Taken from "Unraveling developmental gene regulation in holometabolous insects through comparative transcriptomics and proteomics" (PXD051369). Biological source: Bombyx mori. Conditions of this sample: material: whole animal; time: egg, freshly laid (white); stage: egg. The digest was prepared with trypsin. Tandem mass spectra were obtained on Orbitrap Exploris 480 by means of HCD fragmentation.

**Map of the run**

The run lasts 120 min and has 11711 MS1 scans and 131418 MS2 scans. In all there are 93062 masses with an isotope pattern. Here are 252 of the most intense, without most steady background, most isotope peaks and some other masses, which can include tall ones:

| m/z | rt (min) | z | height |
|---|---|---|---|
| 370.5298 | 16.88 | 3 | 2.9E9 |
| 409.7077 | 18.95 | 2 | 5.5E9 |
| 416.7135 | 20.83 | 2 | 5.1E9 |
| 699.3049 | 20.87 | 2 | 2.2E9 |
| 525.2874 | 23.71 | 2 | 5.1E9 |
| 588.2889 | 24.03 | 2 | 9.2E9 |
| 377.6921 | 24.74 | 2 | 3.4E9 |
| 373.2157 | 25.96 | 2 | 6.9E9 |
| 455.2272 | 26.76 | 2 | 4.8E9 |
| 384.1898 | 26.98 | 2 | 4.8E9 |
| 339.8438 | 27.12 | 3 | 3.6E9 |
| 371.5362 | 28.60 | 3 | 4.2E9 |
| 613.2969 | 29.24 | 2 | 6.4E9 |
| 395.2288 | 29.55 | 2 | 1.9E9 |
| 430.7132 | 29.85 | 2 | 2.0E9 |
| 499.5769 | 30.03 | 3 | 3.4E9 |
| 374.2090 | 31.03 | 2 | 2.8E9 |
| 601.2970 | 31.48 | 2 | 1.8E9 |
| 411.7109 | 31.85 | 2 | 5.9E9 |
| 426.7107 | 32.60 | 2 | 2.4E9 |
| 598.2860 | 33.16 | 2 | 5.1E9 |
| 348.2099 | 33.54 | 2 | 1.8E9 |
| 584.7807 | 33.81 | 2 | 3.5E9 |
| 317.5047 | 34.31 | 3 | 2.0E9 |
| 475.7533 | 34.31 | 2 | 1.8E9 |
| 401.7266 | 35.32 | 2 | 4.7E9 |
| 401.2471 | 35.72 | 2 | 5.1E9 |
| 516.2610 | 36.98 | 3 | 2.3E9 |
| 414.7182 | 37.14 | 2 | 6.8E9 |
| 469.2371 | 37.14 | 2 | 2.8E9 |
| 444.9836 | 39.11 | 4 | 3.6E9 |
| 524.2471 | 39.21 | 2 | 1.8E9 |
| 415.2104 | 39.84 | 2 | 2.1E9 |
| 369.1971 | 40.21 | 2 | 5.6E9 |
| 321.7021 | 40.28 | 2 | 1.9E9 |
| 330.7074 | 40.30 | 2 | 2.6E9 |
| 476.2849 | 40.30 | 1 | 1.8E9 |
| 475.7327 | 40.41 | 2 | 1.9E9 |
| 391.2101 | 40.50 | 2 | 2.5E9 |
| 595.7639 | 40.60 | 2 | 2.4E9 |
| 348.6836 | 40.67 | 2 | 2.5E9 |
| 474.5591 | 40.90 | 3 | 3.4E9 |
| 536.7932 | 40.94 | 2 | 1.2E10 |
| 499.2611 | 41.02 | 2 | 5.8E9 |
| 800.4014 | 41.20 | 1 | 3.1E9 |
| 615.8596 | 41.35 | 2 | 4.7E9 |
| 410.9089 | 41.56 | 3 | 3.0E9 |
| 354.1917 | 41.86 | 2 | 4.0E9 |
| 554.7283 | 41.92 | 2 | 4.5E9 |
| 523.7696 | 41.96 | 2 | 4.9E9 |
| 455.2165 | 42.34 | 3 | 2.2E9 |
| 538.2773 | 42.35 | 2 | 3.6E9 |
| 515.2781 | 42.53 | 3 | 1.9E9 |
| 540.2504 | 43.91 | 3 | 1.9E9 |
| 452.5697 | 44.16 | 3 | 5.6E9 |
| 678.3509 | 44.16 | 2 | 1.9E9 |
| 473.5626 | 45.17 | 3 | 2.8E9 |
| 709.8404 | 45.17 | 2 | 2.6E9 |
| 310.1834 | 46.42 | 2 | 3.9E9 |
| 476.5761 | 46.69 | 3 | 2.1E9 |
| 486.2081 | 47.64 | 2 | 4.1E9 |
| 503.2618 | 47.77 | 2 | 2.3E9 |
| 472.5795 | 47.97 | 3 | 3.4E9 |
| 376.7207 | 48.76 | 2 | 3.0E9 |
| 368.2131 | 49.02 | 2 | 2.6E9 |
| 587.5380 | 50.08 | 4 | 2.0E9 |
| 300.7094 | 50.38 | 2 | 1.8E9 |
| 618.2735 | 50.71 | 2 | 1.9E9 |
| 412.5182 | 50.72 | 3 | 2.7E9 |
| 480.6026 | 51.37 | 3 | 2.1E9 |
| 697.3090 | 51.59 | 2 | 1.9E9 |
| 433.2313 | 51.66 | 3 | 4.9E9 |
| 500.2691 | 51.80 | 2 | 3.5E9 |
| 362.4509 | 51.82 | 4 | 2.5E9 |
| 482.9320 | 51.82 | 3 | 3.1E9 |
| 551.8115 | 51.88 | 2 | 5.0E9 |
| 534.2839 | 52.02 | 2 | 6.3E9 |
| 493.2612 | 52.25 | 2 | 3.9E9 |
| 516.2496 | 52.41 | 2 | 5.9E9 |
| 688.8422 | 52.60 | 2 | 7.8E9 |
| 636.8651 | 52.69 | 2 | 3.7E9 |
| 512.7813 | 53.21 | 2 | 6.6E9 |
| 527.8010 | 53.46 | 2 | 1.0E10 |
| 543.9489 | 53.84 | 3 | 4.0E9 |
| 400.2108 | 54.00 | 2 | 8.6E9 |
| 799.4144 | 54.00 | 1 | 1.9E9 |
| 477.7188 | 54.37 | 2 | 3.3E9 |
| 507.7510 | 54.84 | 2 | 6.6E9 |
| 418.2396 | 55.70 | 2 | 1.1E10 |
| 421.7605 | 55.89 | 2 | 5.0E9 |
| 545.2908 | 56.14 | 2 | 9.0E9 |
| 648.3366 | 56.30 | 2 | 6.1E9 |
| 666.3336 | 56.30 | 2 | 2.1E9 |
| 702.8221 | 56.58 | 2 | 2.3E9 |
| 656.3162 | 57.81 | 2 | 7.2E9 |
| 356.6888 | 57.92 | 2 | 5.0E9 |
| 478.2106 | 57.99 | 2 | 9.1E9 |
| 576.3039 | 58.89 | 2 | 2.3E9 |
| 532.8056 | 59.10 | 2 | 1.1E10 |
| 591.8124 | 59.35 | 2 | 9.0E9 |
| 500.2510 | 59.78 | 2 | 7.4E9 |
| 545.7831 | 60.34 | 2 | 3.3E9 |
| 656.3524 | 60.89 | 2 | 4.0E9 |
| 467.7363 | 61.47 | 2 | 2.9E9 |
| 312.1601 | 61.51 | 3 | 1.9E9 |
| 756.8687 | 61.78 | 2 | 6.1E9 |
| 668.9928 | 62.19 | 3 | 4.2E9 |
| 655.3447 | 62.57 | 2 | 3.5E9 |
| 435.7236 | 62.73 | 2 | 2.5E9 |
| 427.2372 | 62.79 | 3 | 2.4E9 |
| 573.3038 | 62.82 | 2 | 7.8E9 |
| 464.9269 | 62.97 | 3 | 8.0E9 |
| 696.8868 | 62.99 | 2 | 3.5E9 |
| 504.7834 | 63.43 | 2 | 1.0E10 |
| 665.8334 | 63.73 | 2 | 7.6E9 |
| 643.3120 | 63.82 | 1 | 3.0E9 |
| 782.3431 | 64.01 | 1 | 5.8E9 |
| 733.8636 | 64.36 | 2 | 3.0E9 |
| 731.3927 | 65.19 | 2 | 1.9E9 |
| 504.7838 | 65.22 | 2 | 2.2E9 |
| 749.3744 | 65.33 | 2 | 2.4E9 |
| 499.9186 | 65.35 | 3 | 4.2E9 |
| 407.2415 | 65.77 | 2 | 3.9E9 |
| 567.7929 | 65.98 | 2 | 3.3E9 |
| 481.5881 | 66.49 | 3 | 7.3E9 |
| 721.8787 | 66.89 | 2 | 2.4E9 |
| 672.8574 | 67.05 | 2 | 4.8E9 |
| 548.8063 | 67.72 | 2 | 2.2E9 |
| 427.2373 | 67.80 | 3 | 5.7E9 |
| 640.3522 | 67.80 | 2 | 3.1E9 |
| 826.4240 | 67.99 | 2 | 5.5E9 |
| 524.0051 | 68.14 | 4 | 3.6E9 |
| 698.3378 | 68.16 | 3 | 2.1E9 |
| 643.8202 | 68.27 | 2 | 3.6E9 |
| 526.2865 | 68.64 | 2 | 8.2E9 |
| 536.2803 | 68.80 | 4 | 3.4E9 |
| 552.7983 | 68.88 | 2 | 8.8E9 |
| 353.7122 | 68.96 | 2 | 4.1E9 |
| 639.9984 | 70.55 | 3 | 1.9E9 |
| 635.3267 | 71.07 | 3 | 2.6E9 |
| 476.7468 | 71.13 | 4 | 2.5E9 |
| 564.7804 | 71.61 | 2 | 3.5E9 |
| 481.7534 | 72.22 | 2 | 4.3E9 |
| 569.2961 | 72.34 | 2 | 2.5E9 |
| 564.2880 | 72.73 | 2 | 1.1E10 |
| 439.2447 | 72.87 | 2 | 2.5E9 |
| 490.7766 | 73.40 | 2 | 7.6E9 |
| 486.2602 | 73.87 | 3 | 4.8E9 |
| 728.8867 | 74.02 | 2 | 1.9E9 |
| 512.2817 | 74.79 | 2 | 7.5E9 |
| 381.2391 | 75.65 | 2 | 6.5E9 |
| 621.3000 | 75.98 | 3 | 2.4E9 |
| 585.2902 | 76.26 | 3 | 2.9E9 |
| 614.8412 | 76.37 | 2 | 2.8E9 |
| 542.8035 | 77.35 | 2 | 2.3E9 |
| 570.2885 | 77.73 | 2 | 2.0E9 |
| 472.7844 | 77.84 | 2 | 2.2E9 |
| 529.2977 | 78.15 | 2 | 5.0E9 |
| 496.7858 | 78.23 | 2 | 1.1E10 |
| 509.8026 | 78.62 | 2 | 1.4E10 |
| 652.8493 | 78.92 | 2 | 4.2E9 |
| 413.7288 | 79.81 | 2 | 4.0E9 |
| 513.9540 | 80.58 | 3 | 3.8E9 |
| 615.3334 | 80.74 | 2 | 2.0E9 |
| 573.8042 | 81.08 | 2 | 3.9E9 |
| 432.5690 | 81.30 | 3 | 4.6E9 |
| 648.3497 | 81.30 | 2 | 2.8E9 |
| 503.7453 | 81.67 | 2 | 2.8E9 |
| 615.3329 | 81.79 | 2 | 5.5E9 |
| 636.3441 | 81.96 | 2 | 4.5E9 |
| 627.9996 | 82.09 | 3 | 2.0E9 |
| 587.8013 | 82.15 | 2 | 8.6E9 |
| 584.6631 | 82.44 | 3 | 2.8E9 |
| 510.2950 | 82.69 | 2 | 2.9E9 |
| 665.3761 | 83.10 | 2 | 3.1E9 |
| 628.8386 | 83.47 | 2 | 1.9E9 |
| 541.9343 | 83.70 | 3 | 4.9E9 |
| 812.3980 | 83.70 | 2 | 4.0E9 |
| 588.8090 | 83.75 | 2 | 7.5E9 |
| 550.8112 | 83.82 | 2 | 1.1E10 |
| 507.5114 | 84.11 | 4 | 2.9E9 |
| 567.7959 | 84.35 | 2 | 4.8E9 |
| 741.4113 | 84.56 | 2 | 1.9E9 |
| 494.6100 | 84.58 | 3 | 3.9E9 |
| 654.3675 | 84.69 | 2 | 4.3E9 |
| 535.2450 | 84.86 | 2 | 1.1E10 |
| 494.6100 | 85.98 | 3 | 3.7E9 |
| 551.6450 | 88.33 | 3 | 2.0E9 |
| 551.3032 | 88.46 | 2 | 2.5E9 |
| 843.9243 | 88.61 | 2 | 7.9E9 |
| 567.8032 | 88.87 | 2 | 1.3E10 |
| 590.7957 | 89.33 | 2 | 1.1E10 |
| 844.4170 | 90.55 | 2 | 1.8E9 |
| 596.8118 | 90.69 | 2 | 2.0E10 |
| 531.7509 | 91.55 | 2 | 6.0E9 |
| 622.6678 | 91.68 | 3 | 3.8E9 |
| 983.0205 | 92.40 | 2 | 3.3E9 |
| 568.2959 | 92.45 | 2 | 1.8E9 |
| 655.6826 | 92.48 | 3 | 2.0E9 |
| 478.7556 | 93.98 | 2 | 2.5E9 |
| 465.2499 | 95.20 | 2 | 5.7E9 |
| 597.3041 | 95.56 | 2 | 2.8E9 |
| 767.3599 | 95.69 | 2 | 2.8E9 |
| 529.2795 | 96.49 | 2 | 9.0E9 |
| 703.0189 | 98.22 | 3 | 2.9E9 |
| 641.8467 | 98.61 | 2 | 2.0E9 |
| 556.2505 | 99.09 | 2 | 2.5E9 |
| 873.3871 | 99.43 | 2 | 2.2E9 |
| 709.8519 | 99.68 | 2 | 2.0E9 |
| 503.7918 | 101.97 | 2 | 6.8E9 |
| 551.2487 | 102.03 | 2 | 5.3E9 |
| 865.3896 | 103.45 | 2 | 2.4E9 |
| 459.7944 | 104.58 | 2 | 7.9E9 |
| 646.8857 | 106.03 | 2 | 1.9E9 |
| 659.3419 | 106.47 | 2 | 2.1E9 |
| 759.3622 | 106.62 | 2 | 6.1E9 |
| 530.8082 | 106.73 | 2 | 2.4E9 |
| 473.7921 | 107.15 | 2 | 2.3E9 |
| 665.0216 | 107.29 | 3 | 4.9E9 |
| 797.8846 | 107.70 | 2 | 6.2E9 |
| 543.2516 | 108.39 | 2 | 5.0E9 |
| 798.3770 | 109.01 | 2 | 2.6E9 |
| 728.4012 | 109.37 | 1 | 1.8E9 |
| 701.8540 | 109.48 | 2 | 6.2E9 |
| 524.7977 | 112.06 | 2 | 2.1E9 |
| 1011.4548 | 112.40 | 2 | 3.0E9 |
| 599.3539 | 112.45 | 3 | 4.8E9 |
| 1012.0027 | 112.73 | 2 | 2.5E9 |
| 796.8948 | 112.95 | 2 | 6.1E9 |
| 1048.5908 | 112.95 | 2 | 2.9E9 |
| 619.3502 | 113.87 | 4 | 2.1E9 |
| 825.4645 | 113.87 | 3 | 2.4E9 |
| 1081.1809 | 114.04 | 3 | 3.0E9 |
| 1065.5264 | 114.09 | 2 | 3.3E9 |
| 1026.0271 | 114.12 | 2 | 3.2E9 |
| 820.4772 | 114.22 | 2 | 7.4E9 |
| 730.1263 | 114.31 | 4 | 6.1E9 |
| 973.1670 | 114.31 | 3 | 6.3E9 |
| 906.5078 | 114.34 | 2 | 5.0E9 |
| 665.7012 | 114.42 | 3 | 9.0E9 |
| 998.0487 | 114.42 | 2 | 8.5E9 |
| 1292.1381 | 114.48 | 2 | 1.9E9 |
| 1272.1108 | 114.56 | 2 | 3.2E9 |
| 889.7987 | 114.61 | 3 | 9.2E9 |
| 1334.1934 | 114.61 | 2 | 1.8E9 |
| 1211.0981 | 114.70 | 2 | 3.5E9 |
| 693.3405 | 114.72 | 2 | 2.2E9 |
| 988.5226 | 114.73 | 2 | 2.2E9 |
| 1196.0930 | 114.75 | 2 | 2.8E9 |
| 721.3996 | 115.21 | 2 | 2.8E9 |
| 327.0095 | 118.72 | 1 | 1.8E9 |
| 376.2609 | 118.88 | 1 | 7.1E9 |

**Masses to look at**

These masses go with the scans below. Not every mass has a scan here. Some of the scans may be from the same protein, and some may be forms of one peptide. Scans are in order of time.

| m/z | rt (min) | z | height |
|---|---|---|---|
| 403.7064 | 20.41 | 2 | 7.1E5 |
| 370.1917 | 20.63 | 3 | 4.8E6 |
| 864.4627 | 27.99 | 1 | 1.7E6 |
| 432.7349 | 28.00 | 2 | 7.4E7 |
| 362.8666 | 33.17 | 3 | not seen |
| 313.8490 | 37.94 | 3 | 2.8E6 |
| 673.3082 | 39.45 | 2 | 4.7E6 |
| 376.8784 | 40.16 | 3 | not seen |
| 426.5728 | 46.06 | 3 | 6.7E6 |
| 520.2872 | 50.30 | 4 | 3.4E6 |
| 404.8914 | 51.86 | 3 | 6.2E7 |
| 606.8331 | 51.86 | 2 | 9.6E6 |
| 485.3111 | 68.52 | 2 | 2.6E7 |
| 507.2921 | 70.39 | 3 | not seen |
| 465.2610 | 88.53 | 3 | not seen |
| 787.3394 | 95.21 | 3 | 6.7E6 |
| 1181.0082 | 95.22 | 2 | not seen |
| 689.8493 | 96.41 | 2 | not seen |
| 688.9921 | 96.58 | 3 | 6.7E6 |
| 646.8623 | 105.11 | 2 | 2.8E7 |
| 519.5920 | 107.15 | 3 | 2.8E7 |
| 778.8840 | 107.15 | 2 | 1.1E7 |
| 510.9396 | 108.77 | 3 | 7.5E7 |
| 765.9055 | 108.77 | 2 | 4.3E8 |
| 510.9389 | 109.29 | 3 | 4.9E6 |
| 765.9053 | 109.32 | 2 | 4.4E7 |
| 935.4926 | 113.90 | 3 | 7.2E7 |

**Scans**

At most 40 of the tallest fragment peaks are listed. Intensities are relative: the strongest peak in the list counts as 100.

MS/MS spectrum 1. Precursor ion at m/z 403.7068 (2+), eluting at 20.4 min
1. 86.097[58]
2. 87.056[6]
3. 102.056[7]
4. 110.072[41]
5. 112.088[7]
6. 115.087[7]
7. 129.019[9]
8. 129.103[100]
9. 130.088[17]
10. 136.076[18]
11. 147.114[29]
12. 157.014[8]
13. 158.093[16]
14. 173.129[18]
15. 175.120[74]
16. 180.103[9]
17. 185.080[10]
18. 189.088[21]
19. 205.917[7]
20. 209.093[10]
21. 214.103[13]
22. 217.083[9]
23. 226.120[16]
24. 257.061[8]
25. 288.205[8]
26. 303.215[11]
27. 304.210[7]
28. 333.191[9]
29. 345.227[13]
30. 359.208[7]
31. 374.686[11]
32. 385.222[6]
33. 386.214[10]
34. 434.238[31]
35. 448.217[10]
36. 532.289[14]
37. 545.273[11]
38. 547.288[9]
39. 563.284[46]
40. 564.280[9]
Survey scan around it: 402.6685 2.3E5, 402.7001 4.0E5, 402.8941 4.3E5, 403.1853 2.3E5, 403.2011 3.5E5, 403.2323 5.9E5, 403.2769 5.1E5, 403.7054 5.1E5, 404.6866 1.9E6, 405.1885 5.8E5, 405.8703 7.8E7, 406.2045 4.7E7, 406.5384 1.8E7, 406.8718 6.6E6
Ions assigned:
* 102.056 = Imm-E
* 112.088 = Imm-R-NH3
* 158.093 = y(1)-NH3+
* 175.120 = y(1)+
* 226.120 = b(2)-H2O+
* 434.238 = y(4)+
* 545.273 = y(5)-H2O+
* 563.284 = y(5)+
Leading candidate: KDEATSR
Confidence: 70%

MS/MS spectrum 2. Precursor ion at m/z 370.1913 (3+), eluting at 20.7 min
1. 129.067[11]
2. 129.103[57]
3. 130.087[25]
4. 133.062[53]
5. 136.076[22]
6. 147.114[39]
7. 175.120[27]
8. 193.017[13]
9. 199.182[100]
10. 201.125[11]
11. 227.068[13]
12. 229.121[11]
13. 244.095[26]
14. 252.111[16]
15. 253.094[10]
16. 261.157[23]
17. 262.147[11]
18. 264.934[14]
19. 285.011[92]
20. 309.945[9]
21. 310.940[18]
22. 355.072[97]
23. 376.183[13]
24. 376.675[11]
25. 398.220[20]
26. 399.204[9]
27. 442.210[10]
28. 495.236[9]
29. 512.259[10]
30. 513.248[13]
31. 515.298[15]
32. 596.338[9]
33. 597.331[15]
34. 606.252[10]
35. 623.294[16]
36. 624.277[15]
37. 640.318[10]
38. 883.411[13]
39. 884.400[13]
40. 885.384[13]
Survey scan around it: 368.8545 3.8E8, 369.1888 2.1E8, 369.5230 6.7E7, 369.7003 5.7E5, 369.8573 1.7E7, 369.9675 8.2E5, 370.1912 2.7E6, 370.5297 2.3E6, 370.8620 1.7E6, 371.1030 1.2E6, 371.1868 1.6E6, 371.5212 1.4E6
Ions assigned: no ion series assigned
Leading candidate: no confident match

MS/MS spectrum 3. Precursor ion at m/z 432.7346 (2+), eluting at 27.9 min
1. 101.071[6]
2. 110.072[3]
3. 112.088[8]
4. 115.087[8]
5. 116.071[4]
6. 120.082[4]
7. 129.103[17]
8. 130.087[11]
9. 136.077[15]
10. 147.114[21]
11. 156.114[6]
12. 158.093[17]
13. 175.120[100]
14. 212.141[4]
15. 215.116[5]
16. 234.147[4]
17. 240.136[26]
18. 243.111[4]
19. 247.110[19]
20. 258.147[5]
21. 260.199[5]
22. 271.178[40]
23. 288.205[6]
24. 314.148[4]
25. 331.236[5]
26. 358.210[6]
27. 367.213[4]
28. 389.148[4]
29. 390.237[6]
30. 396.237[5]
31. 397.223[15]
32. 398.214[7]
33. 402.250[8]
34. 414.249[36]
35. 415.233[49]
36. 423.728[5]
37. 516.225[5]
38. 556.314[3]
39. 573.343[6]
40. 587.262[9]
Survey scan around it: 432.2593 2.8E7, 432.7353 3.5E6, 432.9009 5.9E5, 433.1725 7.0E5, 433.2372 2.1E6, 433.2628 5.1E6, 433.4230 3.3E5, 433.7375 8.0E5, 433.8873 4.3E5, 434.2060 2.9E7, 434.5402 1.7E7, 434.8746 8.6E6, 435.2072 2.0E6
Ions assigned:
* 101.071 = a(1)+
* 129.103 = y(1)-H2O+
* 130.087 = y(1)-NH3+
* 136.077 = Imm-Y
* 147.114 = y(1)+
* 260.199 = y(2)+
* 331.236 = y(3)+
* 389.148 = b(3)-NH3+
* 423.728 = prec-H2O++
* 516.225 = b(4)-H2O+
* 556.314 = y(5)-NH3+
* 573.343 = y(5)+
* 587.262 = b(5)-H2O+
Leading candidate: QYNQALK
Confidence: 95%

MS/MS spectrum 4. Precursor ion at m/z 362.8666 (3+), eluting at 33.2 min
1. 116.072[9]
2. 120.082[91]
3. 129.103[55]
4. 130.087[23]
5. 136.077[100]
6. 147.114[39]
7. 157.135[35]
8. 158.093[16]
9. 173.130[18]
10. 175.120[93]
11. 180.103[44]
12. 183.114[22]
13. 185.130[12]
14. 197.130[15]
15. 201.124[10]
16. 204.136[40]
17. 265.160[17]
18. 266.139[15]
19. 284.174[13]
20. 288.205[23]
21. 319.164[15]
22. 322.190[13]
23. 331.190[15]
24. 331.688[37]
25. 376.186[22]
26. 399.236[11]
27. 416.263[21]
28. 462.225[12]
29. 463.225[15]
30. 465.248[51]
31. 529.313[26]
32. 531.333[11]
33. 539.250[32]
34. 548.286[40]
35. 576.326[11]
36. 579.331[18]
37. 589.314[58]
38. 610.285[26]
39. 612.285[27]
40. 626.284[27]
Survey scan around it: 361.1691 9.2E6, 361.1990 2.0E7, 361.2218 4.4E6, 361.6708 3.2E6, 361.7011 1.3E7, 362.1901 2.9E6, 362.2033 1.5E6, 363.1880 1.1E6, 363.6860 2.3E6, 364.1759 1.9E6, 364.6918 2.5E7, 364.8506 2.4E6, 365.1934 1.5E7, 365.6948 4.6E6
Ions assigned:
* 158.093 = y(1)-NH3+
* 175.120 = y(1)+
* 201.124 = a(2)+
* 265.160 = y(4)++
* 529.313 = y(4)+
Leading candidate: EVLTDPEKR
Confidence: 90%

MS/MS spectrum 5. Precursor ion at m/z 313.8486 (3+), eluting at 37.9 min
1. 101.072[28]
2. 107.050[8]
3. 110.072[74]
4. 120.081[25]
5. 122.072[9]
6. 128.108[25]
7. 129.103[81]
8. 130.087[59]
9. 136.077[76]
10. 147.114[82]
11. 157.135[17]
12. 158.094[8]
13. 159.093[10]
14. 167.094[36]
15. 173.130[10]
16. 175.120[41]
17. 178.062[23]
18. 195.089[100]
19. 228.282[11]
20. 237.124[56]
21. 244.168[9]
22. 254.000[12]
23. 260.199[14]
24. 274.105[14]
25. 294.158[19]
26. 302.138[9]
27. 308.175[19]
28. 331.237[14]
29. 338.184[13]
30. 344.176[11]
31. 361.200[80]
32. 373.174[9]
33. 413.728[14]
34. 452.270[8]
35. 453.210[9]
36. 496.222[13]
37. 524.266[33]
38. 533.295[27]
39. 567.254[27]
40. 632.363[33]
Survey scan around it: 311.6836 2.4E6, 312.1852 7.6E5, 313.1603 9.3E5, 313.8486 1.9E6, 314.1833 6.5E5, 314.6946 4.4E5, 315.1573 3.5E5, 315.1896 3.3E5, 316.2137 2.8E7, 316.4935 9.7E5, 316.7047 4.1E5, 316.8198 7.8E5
Ions assigned:
* 110.072 = Imm-H
* 129.103 = y(1)-H2O+
* 130.087 = y(1)-NH3+
* 147.114 = y(1)+
* 260.199 = y(2)+
* 274.105 = int SDA
* 294.158 = int GHV
* 302.138 = int VSD
* 308.175 = b(3)+
* 331.237 = y(3)+
* 373.174 = int VSDA
* 413.728 = y(8)++
* 533.295 = y(5)+
* 632.363 = y(6)+
Leading candidate: LGHVSDALK
Confidence: 99%

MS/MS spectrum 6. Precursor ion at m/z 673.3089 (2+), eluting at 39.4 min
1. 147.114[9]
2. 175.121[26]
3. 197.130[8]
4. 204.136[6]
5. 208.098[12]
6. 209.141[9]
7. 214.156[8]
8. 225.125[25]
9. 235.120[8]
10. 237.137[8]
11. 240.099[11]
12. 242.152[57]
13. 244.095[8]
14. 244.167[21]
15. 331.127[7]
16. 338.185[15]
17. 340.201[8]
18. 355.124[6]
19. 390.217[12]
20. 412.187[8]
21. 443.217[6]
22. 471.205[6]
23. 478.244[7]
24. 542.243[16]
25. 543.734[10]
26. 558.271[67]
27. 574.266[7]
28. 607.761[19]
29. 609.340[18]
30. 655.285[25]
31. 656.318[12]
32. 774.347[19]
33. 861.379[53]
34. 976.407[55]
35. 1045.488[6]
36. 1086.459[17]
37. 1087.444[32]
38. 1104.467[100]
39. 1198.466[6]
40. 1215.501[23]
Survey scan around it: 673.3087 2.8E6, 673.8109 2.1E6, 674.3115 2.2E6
Ions assigned:
* 175.121 = y(1)+
* 214.156 = a(2)+
* 225.125 = b(2)-NH3+
* 242.152 = b(2)+
* 244.095 = int QD
* 331.127 = int QDS
* 338.185 = y(2)+
* 543.734 = y(9)-H2O++
* 558.271 = y(4)+
* 607.761 = y(10)-H2O++
* 655.285 = y(5)-H2O+
* 774.347 = y(6)+
* 861.379 = y(7)+
* 976.407 = y(8)+
* 1086.459 = y(9)-H2O+
* 1087.444 = y(9)-NH3+
* 1104.467 = y(9)+
* 1215.501 = y(10)-NH3+
Leading candidate: LQQDSTDGYYR
Confidence: 99%

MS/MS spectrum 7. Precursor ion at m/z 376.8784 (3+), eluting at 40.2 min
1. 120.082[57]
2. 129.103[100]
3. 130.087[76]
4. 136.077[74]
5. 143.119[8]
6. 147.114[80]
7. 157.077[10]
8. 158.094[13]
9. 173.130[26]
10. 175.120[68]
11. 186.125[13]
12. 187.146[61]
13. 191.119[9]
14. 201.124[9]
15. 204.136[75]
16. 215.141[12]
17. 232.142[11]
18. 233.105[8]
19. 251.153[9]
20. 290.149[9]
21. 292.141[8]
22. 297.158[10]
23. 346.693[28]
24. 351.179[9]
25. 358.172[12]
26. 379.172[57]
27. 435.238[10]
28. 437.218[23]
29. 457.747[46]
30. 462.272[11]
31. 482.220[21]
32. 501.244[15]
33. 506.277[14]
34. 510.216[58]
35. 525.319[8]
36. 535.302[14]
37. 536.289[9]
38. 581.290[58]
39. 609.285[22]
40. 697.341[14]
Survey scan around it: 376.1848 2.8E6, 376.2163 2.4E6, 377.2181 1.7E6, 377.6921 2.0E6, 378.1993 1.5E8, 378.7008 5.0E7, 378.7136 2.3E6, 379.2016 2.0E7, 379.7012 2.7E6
Ions assigned: no ion series assigned
Leading candidate: none found

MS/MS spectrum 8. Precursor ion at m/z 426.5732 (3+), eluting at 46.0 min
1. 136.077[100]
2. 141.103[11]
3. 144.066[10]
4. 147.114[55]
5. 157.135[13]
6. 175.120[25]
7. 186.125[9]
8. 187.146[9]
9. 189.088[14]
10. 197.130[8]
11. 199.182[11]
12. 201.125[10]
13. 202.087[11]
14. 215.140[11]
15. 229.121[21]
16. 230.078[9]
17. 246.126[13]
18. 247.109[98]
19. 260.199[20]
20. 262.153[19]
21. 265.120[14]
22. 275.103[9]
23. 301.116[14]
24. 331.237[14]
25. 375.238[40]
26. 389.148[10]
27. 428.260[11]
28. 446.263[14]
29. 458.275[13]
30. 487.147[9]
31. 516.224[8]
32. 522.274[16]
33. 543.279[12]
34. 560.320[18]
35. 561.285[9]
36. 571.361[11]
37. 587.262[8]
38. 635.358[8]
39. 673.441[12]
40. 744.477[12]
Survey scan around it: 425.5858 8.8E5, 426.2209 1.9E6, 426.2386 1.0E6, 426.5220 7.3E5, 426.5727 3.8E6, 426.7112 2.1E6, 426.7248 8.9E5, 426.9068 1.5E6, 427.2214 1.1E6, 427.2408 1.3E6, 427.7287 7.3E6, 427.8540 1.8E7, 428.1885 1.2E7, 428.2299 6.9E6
Ions assigned:
* 136.077 = Imm-Y
* 175.120 = y(1)+
* 262.153 = y(2)+
* 275.103 = b(2)-NH3+
* 375.238 = y(3)+
* 389.148 = b(3)-NH3+
* 428.260 = y(7)-NH3++
* 516.224 = b(4)-H2O+
* 587.262 = b(5)-H2O+
* 673.441 = y(5)+
* 744.477 = y(6)+
Leading candidate: QYNQALK(cam)LSR
Confidence: 75%

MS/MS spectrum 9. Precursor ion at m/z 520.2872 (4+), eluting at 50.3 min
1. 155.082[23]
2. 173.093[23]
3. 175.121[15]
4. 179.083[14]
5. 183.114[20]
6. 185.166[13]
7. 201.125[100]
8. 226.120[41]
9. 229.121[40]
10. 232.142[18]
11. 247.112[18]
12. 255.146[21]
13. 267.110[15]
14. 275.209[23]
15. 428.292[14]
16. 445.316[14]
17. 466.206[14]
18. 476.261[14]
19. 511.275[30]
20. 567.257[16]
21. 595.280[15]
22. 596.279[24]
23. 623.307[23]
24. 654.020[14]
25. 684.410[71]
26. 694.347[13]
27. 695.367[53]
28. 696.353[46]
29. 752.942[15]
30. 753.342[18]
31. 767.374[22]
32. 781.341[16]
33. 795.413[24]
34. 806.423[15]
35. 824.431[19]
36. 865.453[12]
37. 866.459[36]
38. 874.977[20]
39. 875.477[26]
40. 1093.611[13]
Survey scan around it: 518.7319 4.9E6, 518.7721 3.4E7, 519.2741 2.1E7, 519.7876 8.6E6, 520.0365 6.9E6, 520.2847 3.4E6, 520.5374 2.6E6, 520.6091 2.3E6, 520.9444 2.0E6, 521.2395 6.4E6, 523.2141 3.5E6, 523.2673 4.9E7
Ions assigned: no ion series assigned
Leading candidate: unassigned

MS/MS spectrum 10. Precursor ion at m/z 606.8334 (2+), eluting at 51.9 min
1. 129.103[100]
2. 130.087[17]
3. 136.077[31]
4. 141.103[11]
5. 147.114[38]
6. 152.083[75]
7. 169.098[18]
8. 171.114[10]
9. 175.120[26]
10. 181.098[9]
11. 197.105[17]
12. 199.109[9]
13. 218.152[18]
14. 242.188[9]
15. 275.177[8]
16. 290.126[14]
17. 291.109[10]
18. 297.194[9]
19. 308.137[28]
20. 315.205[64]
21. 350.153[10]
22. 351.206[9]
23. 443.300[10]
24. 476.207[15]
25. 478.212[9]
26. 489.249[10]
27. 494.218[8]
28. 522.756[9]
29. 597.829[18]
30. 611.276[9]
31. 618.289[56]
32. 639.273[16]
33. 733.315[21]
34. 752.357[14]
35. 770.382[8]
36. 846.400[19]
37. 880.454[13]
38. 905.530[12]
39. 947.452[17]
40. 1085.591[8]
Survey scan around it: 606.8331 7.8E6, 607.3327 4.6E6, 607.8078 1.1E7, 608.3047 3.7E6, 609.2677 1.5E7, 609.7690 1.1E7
Ions assigned:
* 129.103 = y(1)-H2O+
* 130.087 = y(1)-NH3+
* 136.077 = Imm-Y
* 141.103 = int PA-CO
* 147.114 = y(1)+
* 152.083 = a(1)+
* 169.098 = int PA
* 218.152 = y(2)+
* 242.188 = int LK
* 290.126 = b(2)-H2O+
* 291.109 = b(2)-NH3+
* 297.194 = y(3)-H2O+
* 308.137 = b(2)+
* 315.205 = y(3)+
* 350.153 = int WY
* 443.300 = y(4)+
* 476.207 = b(3)-H2O+
* 478.212 = int QWY
* 494.218 = b(3)+
* 597.829 = prec-H2O++
* 639.273 = b(4)-H2O+
* 752.357 = b(5)-H2O+
* 880.454 = b(6)-H2O+
* 905.530 = y(7)+
Leading candidate: (ac)-HQWYLKPAK
Confidence: 90%

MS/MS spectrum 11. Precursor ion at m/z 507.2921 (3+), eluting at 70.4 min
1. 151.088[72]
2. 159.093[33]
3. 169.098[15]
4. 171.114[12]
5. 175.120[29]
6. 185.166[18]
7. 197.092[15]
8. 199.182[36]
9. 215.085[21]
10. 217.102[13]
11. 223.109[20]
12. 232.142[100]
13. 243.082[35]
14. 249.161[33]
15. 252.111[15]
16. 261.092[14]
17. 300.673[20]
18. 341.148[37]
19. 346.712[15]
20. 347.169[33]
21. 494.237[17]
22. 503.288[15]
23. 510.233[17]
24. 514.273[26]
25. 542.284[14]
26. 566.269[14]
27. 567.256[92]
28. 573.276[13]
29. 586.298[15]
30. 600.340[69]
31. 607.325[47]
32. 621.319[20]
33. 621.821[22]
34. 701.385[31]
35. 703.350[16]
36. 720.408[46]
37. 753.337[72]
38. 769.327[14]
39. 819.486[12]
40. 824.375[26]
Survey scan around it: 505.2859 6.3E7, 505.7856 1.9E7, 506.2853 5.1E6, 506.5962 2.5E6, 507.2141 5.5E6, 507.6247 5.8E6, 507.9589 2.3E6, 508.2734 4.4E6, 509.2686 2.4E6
Ions assigned:
* 199.182 = a(2)+
* 300.673 = y(5)++
* 341.148 = int PDQ
* 494.237 = int LNHE
* 503.288 = y(4)+
* 600.340 = y(5)+
* 607.325 = b(5)+
* 701.385 = y(6)+
* 720.408 = b(6)+
* 819.486 = b(7)+
Leading candidate: ILNHELVTPDQLK
Confidence: 90%

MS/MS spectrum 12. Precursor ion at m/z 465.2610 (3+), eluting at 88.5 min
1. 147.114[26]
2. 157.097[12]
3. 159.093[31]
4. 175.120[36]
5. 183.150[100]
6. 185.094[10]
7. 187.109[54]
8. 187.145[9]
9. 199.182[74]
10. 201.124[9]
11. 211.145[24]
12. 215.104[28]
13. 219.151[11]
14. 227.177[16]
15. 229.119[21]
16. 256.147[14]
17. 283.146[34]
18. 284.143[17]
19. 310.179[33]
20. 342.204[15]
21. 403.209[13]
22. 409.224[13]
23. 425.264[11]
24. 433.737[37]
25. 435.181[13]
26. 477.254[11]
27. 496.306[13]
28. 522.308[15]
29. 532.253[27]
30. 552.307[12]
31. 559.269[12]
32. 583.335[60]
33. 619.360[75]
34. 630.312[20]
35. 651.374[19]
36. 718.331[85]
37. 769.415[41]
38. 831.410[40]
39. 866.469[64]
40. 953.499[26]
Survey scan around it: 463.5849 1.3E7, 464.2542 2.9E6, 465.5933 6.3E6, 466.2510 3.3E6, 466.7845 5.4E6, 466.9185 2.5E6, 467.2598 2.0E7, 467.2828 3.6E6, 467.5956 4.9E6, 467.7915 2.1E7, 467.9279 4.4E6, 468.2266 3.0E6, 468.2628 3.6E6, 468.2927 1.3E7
Ions assigned:
* 159.093 = Imm-W
* 175.120 = y(1)+
* 199.182 = a(2)+
* 227.177 = b(2)+
* 342.204 = b(3)+
* 409.224 = int SAHL
* 425.264 = y(3)+
* 433.737 = y(7)++
* 477.254 = y(8)++
* 496.306 = y(4)+
* 583.335 = y(5)+
* 769.415 = y(6)+
* 866.469 = y(7)+
* 953.499 = y(8)+
Leading candidate: LLDVSPWSAHLR
Confidence: 99%

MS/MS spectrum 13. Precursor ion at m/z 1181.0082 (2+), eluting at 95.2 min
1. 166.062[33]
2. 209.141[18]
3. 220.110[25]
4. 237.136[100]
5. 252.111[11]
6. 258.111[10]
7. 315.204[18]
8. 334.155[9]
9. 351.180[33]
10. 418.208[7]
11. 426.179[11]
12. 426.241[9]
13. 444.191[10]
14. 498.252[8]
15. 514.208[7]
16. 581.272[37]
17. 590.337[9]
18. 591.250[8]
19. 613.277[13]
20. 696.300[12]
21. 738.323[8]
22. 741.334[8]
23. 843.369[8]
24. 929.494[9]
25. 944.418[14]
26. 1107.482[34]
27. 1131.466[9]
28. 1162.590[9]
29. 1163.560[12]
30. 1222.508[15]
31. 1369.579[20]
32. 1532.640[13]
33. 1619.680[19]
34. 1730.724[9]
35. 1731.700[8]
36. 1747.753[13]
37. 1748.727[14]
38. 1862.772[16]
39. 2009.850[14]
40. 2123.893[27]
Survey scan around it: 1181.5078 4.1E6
Ions assigned:
* 209.141 = a(2)+
* 237.136 = b(2)+
* 252.111 = int HN
* 334.155 = b(3)-NH3+
* 351.180 = b(3)+
* 418.208 = y(3)+
* 498.252 = b(4)+
* 514.208 = int HNFD
* 581.272 = y(4)+
* 613.277 = b(5)+
* 696.300 = y(5)+
* 741.334 = b(6)+
* 843.369 = y(6)+
* 944.418 = y(7)+
* 1107.482 = y(8)+
* 1222.508 = y(9)+
* 1369.579 = y(10)+
* 1532.640 = y(11)+
* 1619.680 = y(12)+
* 1730.724 = y(13)-NH3+
* 1862.772 = y(14)+
* 2009.850 = y(15)+
* 2123.893 = y(16)+
Leading candidate: VHNFDQSYFDYTFDYNRE selected as M+1
Confidence: 99%

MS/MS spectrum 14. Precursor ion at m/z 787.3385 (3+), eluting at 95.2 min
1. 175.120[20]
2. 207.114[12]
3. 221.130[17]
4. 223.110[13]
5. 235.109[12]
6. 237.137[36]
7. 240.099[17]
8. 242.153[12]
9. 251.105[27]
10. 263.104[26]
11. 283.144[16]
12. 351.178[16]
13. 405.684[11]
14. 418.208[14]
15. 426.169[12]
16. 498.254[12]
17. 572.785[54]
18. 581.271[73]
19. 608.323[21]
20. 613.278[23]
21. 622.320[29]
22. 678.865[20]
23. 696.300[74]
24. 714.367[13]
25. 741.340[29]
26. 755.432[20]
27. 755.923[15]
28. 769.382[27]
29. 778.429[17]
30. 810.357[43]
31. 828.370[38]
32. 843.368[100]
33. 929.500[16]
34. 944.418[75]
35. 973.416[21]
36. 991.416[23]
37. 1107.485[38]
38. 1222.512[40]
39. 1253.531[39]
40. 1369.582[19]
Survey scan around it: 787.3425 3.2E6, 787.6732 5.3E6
Ions assigned:
* 223.110 = int SY-CO
* 235.109 = int FD-CO
* 237.137 = b(2)+
* 251.105 = int SY
* 263.104 = int FD
* 351.178 = b(3)+
* 405.684 = b(7)-H2O++
* 418.208 = y(3)+
* 426.169 = int YFD
* 498.254 = b(4)+
* 581.271 = y(4)+
* 613.278 = b(5)+
* 696.300 = y(5)+
* 741.340 = b(6)+
* 810.357 = b(7)-H2O+
* 828.370 = b(7)+
* 843.368 = y(6)+
* 944.418 = y(7)+
* 973.416 = b(8)-H2O+
* 1107.485 = y(8)+
* 1222.512 = y(9)+
* 1253.531 = b(10)+
* 1369.582 = y(10)+
Leading candidate: VHNFDQSYFDYTFDYNRE
Confidence: 99%

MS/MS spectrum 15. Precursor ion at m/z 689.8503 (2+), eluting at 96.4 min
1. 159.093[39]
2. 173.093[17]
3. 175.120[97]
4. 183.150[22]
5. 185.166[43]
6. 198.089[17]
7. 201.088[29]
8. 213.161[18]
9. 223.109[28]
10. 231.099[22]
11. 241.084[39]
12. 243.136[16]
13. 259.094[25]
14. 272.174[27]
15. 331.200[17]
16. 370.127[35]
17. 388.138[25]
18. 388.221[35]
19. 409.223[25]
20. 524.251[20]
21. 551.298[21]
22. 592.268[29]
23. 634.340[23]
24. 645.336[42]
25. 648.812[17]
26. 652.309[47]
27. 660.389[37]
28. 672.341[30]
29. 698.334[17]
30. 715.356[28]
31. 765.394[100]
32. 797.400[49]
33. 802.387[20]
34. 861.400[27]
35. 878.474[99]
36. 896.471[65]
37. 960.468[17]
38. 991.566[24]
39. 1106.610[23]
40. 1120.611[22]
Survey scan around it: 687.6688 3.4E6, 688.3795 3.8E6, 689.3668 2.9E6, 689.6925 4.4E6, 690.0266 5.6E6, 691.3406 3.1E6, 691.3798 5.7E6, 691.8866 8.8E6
Ions assigned:
* 175.120 = y(1)+
* 231.099 = a(2)+
* 241.084 = b(2)-H2O+
* 243.136 = int EL
* 259.094 = b(2)+
* 370.127 = b(3)-H2O+
* 388.138 = b(3)+
* 409.223 = y(3)+
* 524.251 = y(4)+
* 652.309 = y(5)+
* 765.394 = y(6)+
* 878.474 = y(7)+
* 991.566 = y(8)+
* 1120.611 = y(9)+
Leading candidate: EEELLLQDFSR
Confidence: 99%

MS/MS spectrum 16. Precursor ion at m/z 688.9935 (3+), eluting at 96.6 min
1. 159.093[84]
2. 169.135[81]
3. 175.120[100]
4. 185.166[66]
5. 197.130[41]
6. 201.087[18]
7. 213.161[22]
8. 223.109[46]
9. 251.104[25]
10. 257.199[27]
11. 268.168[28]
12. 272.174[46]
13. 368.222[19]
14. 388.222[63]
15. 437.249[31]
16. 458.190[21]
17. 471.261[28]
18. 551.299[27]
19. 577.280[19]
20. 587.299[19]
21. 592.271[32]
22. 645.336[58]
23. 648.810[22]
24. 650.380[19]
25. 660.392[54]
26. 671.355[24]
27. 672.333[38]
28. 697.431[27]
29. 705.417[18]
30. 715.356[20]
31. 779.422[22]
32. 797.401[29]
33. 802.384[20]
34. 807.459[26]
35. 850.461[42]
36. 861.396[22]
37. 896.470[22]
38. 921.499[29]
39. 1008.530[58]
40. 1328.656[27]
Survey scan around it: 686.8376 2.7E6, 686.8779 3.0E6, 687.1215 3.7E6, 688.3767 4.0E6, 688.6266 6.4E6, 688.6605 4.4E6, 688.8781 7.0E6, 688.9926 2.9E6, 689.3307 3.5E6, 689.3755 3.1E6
Ions assigned: no ion series assigned
Leading candidate: not identified

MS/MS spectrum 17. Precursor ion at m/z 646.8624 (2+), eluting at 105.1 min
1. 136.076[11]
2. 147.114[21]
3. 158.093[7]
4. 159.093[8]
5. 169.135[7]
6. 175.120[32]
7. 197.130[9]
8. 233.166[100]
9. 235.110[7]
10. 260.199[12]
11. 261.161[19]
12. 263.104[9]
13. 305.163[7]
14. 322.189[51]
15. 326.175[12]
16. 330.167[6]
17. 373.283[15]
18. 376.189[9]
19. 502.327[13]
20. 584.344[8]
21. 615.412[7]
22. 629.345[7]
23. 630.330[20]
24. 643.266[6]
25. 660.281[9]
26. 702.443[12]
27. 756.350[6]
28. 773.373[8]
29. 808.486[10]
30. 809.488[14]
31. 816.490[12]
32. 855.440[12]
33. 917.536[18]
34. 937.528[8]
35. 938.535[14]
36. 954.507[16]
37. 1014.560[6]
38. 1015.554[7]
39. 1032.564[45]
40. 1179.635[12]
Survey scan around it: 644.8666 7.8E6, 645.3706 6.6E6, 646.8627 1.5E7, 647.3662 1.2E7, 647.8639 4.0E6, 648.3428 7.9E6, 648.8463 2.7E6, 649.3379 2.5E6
Ions assigned:
* 147.114 = y(1)+
* 233.166 = a(2)+
* 235.110 = int FD-CO
* 260.199 = y(2)+
* 261.161 = b(2)+
* 263.104 = int FD
* 330.167 = int SLE
* 373.283 = y(3)+
* 376.189 = b(3)+
* 502.327 = y(4)+
* 615.412 = y(5)+
* 702.443 = y(6)+
* 816.490 = y(7)+
* 917.536 = y(8)+
* 1014.560 = y(9)-H2O+
* 1032.564 = y(9)+
* 1179.635 = y(10)+
Leading candidate: LFDTNSLELLK
Confidence: 99%

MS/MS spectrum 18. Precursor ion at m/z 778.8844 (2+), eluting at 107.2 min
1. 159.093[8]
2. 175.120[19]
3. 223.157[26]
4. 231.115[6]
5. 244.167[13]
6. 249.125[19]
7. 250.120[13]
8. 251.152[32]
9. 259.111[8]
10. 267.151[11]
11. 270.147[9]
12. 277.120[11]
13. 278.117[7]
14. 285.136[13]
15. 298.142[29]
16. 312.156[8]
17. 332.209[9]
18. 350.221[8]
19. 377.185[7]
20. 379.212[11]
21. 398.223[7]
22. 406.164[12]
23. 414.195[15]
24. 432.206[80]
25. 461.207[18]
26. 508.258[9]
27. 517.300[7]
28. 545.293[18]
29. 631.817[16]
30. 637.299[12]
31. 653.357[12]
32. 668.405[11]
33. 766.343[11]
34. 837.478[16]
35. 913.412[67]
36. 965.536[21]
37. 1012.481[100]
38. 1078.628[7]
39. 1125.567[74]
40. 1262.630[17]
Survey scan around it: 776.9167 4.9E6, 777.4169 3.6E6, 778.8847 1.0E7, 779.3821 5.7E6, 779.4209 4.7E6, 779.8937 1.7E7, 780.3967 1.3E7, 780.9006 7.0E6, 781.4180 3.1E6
Ions assigned:
* 175.120 = y(1)+
* 223.157 = int HL-CO
* 249.125 = int FE-CO
* 251.152 = int HL
* 259.111 = int FE-H2O
* 267.151 = a(2)+
* 277.120 = int FE
* 285.136 = int FH
* 350.221 = int HLV
* 379.212 = y(3)+
* 398.223 = int FHL
* 406.164 = int FEE
* 414.195 = b(3)-H2O+
* 432.206 = b(3)+
* 508.258 = y(4)+
* 517.300 = a(4)+
* 545.293 = b(4)+
* 631.817 = y(10)++
* 637.299 = y(5)+
* 766.343 = y(6)+
* 913.412 = y(7)+
* 1012.481 = y(8)+
* 1125.567 = y(9)+
* 1262.630 = y(10)+
Leading candidate: FFHLVFEEEFGR
Confidence: 99%

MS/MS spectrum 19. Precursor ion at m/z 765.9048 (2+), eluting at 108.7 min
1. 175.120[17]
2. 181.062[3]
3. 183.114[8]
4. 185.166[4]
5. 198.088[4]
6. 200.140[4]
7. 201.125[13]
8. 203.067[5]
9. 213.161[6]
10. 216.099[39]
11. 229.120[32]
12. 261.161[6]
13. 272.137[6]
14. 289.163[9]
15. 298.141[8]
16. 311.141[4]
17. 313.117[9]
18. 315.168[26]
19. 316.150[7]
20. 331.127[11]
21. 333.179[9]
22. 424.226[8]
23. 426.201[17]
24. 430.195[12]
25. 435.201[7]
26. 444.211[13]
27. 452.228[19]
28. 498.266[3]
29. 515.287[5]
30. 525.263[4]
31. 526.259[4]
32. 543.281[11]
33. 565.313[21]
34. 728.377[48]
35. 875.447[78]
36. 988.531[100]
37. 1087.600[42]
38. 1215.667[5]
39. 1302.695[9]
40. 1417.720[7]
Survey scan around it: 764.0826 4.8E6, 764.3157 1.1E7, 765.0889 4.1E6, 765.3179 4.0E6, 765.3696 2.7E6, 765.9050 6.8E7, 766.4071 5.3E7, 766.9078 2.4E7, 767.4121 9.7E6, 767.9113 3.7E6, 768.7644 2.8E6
Ions assigned:
* 175.120 = y(1)+
* 185.166 = int VL-CO
* 198.088 = int SQ-H2O
* 201.125 = a(2)+
* 203.067 = int DS
* 213.161 = int VL
* 216.099 = int SQ
* 229.120 = b(2)+
* 261.161 = int LF
* 272.137 = y(2)-NH3+
* 289.163 = y(2)+
* 298.141 = b(3)-H2O+
* 311.141 = int FY
* 313.117 = int DSQ-H2O
* 315.168 = int SQV
* 316.150 = b(3)+
* 331.127 = int DSQ
* 424.226 = int LFY
* 426.201 = b(4)-H2O+
* 430.195 = int DSQV
* 435.201 = y(3)-NH3+
* 444.211 = b(4)+
* 452.228 = y(3)+
* 515.287 = a(5)+
* 526.259 = b(5)-NH3+
* 543.281 = b(5)+
* 565.313 = y(4)+
* 728.377 = y(5)+
* 875.447 = y(6)+
* 988.531 = y(7)+
* 1087.600 = y(8)+
* 1215.667 = y(9)+
* 1302.695 = y(10)+
* 1417.720 = y(11)+
Leading candidate: LDSQVLFYIYNR
Confidence: 99%

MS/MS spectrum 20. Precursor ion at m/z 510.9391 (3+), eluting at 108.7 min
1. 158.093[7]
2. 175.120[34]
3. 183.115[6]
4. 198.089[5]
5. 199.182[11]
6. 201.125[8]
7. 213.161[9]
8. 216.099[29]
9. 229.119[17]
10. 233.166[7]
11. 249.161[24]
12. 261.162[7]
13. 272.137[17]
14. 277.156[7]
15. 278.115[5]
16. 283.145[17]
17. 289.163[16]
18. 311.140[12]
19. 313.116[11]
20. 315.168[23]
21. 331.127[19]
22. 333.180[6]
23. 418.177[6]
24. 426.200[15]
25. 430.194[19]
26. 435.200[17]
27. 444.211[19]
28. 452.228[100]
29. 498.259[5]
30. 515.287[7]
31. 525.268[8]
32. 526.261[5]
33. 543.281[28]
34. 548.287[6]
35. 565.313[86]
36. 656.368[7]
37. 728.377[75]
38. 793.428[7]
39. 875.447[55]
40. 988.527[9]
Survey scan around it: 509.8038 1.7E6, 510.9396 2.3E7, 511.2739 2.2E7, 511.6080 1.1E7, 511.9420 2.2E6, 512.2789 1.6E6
Same neutral mass as scan 19, at another charge and at about the same time. Recurring here: that scan's b(5)+, y(1)+, y(2)+, y(3)+, y(4)+, y(5)+, y(6)+ and y(7)+.
Ions assigned:
* 158.093 = y(1)-NH3+
* 175.120 = y(1)+
* 198.089 = int SQ-H2O
* 201.125 = a(2)+
* 213.161 = int VL
* 216.099 = int SQ
* 229.119 = b(2)+
* 233.166 = int LF-CO
* 249.161 = int YI-CO
* 261.162 = int LF
* 272.137 = y(2)-NH3+
* 277.156 = int YI
* 278.115 = int YN
* 283.145 = int FY-CO
* 289.163 = y(2)+
* 311.140 = int FY
* 313.116 = int DSQ-H2O
* 315.168 = int SQV
* 331.127 = int DSQ
* 426.200 = b(4)-H2O+
* 430.194 = int DSQV
* 435.200 = y(3)-NH3+
* 444.211 = b(4)+
* 452.228 = y(3)+
* 515.287 = a(5)+
* 525.268 = b(5)-H2O+
* 543.281 = b(5)+
* 548.287 = y(4)-NH3+
* 565.313 = y(4)+
* 656.368 = b(6)+
* 728.377 = y(5)+
* 875.447 = y(6)+
* 988.527 = y(7)+
Leading candidate: LDSQVLFYIYNR
Confidence: 99%

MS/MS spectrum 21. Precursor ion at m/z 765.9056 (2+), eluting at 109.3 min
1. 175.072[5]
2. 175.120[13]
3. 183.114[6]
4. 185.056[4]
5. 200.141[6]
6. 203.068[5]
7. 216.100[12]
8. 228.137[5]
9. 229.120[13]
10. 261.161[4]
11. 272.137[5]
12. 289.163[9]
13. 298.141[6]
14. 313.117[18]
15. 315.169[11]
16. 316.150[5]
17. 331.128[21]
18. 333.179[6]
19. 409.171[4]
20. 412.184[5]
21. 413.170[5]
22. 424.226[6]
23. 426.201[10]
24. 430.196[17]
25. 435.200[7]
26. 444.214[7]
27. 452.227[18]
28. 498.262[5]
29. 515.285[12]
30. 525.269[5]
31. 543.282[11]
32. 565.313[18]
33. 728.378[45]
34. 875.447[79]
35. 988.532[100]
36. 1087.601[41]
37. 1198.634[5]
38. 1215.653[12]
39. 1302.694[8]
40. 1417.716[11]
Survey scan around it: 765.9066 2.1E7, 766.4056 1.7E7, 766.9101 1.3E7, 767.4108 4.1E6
The same neutral mass as scan 20, at another charge. Shared peaks include scan 20's b(5)+, y(1)+, y(2)+, y(3)+, y(4)+, y(5)+, y(6)+ and y(7)+.
Ions assigned:
* 175.072 = int DS-CO
* 175.120 = y(1)+
* 185.056 = int DS-H2O
* 200.141 = int QV-CO
* 203.068 = int DS
* 216.100 = int SQ
* 228.137 = int QV
* 229.120 = b(2)+
* 261.161 = int LF
* 272.137 = y(2)-NH3+
* 289.163 = y(2)+
* 298.141 = b(3)-H2O+
* 313.117 = int DSQ-H2O
* 315.169 = int SQV
* 316.150 = b(3)+
* 331.128 = int DSQ
* 424.226 = int LFY
* 426.201 = b(4)-H2O+
* 430.196 = int DSQV
* 435.200 = y(3)-NH3+
* 444.214 = b(4)+
* 452.227 = y(3)+
* 515.285 = a(5)+
* 525.269 = b(5)-H2O+
* 543.282 = b(5)+
* 565.313 = y(4)+
* 728.378 = y(5)+
* 875.447 = y(6)+
* 988.532 = y(7)+
* 1087.601 = y(8)+
* 1198.634 = y(9)-NH3+
* 1215.653 = y(9)+
* 1302.694 = y(10)+
* 1417.716 = y(11)+
Leading candidate: LDSQVLFYIYNR
Confidence: 99%

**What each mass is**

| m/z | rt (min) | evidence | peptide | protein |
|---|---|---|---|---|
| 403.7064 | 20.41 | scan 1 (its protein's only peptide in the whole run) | KDEATSR (uncertain) | Uncharacterized protein (A0A8R2G7S5), if the peptide is right (rests on one peptide) |
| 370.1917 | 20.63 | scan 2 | not assigned | - |
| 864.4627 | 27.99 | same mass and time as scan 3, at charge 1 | QYNQALK | 30K protein 8 (H9J4M4) |
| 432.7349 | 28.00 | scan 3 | QYNQALK | 30K protein 8 (H9J4M4) |
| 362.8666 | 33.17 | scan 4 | EVLTDPEKR | DnaJ-20 (H6VTR0) |
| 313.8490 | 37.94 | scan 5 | LGHVSDALK | DnaJ-20 (H6VTR0) |
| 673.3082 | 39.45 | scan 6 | LQQDSTDGYYR | DnaJ-20 (H6VTR0) |
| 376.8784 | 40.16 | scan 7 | not assigned | - |
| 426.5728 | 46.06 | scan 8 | QYNQALK(cam)LSR (uncertain) | 30K protein 8 (H9J4M4), if the peptide is right |
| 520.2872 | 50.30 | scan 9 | not assigned | - |
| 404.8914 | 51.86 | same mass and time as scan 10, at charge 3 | (ac)-HQWYLKPAK | 30K protein 8 (H9J4M4) |
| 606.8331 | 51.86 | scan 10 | (ac)-HQWYLKPAK | 30K protein 8 (H9J4M4) |
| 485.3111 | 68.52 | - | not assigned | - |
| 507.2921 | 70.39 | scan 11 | ILNHELVTPDQLK | l(b002) |
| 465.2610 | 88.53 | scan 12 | LLDVSPWSAHLR | DnaJ-20 (H6VTR0) |
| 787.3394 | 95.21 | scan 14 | VHNFDQSYFDYTFDYNRE | Eukaryotic translation initiation factor 3 subunit I (Q1HPW4) |
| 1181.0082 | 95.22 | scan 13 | VHNFDQSYFDYTFDYNRE selected as M+1 | Eukaryotic translation initiation factor 3 subunit I (Q1HPW4) |
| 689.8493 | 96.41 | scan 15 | EEELLLQDFSR | Translocon-associated protein subunit gamma (Q2F5K1) |
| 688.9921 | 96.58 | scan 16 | not assigned | - |
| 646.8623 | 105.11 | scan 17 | LFDTNSLELLK | Eukaryotic translation initiation factor 3 subunit I (Q1HPW4) |
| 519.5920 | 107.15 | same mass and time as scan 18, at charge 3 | FFHLVFEEEFGR | Eukaryotic translation initiation factor 3 subunit I (Q1HPW4) |
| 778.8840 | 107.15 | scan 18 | FFHLVFEEEFGR | Eukaryotic translation initiation factor 3 subunit I (Q1HPW4) |
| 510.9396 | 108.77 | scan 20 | LDSQVLFYIYNR | 30K protein 8 (H9J4M4) |
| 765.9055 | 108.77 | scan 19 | LDSQVLFYIYNR | 30K protein 8 (H9J4M4) |
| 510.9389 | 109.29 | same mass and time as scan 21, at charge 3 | LDSQVLFYIYNR | 30K protein 8 (H9J4M4) |
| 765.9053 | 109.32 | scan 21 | LDSQVLFYIYNR | 30K protein 8 (H9J4M4) |
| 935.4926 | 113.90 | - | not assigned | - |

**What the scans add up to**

- Scans 3, 10, 19, 20 and 21: 3 peptides of 30K protein 8 (100146102, H9J4M4). These scans cover residues 200-227 of its 262 residues. Scan 8 may belong here too.
- Scans 4, 5, 6 and 12: 4 peptides of DnaJ-20 (101737435, H6VTR0). These scans cover residues 176-187, 213-223, 231-239 and 441-449 of its 489 residues.
- Scans 13, 14, 17 and 18: 3 peptides of Eukaryotic translation initiation factor 3 subunit I (Q1HPW4). These scans cover residues 215-225, 270-281 and 312-329 of its 329 residues.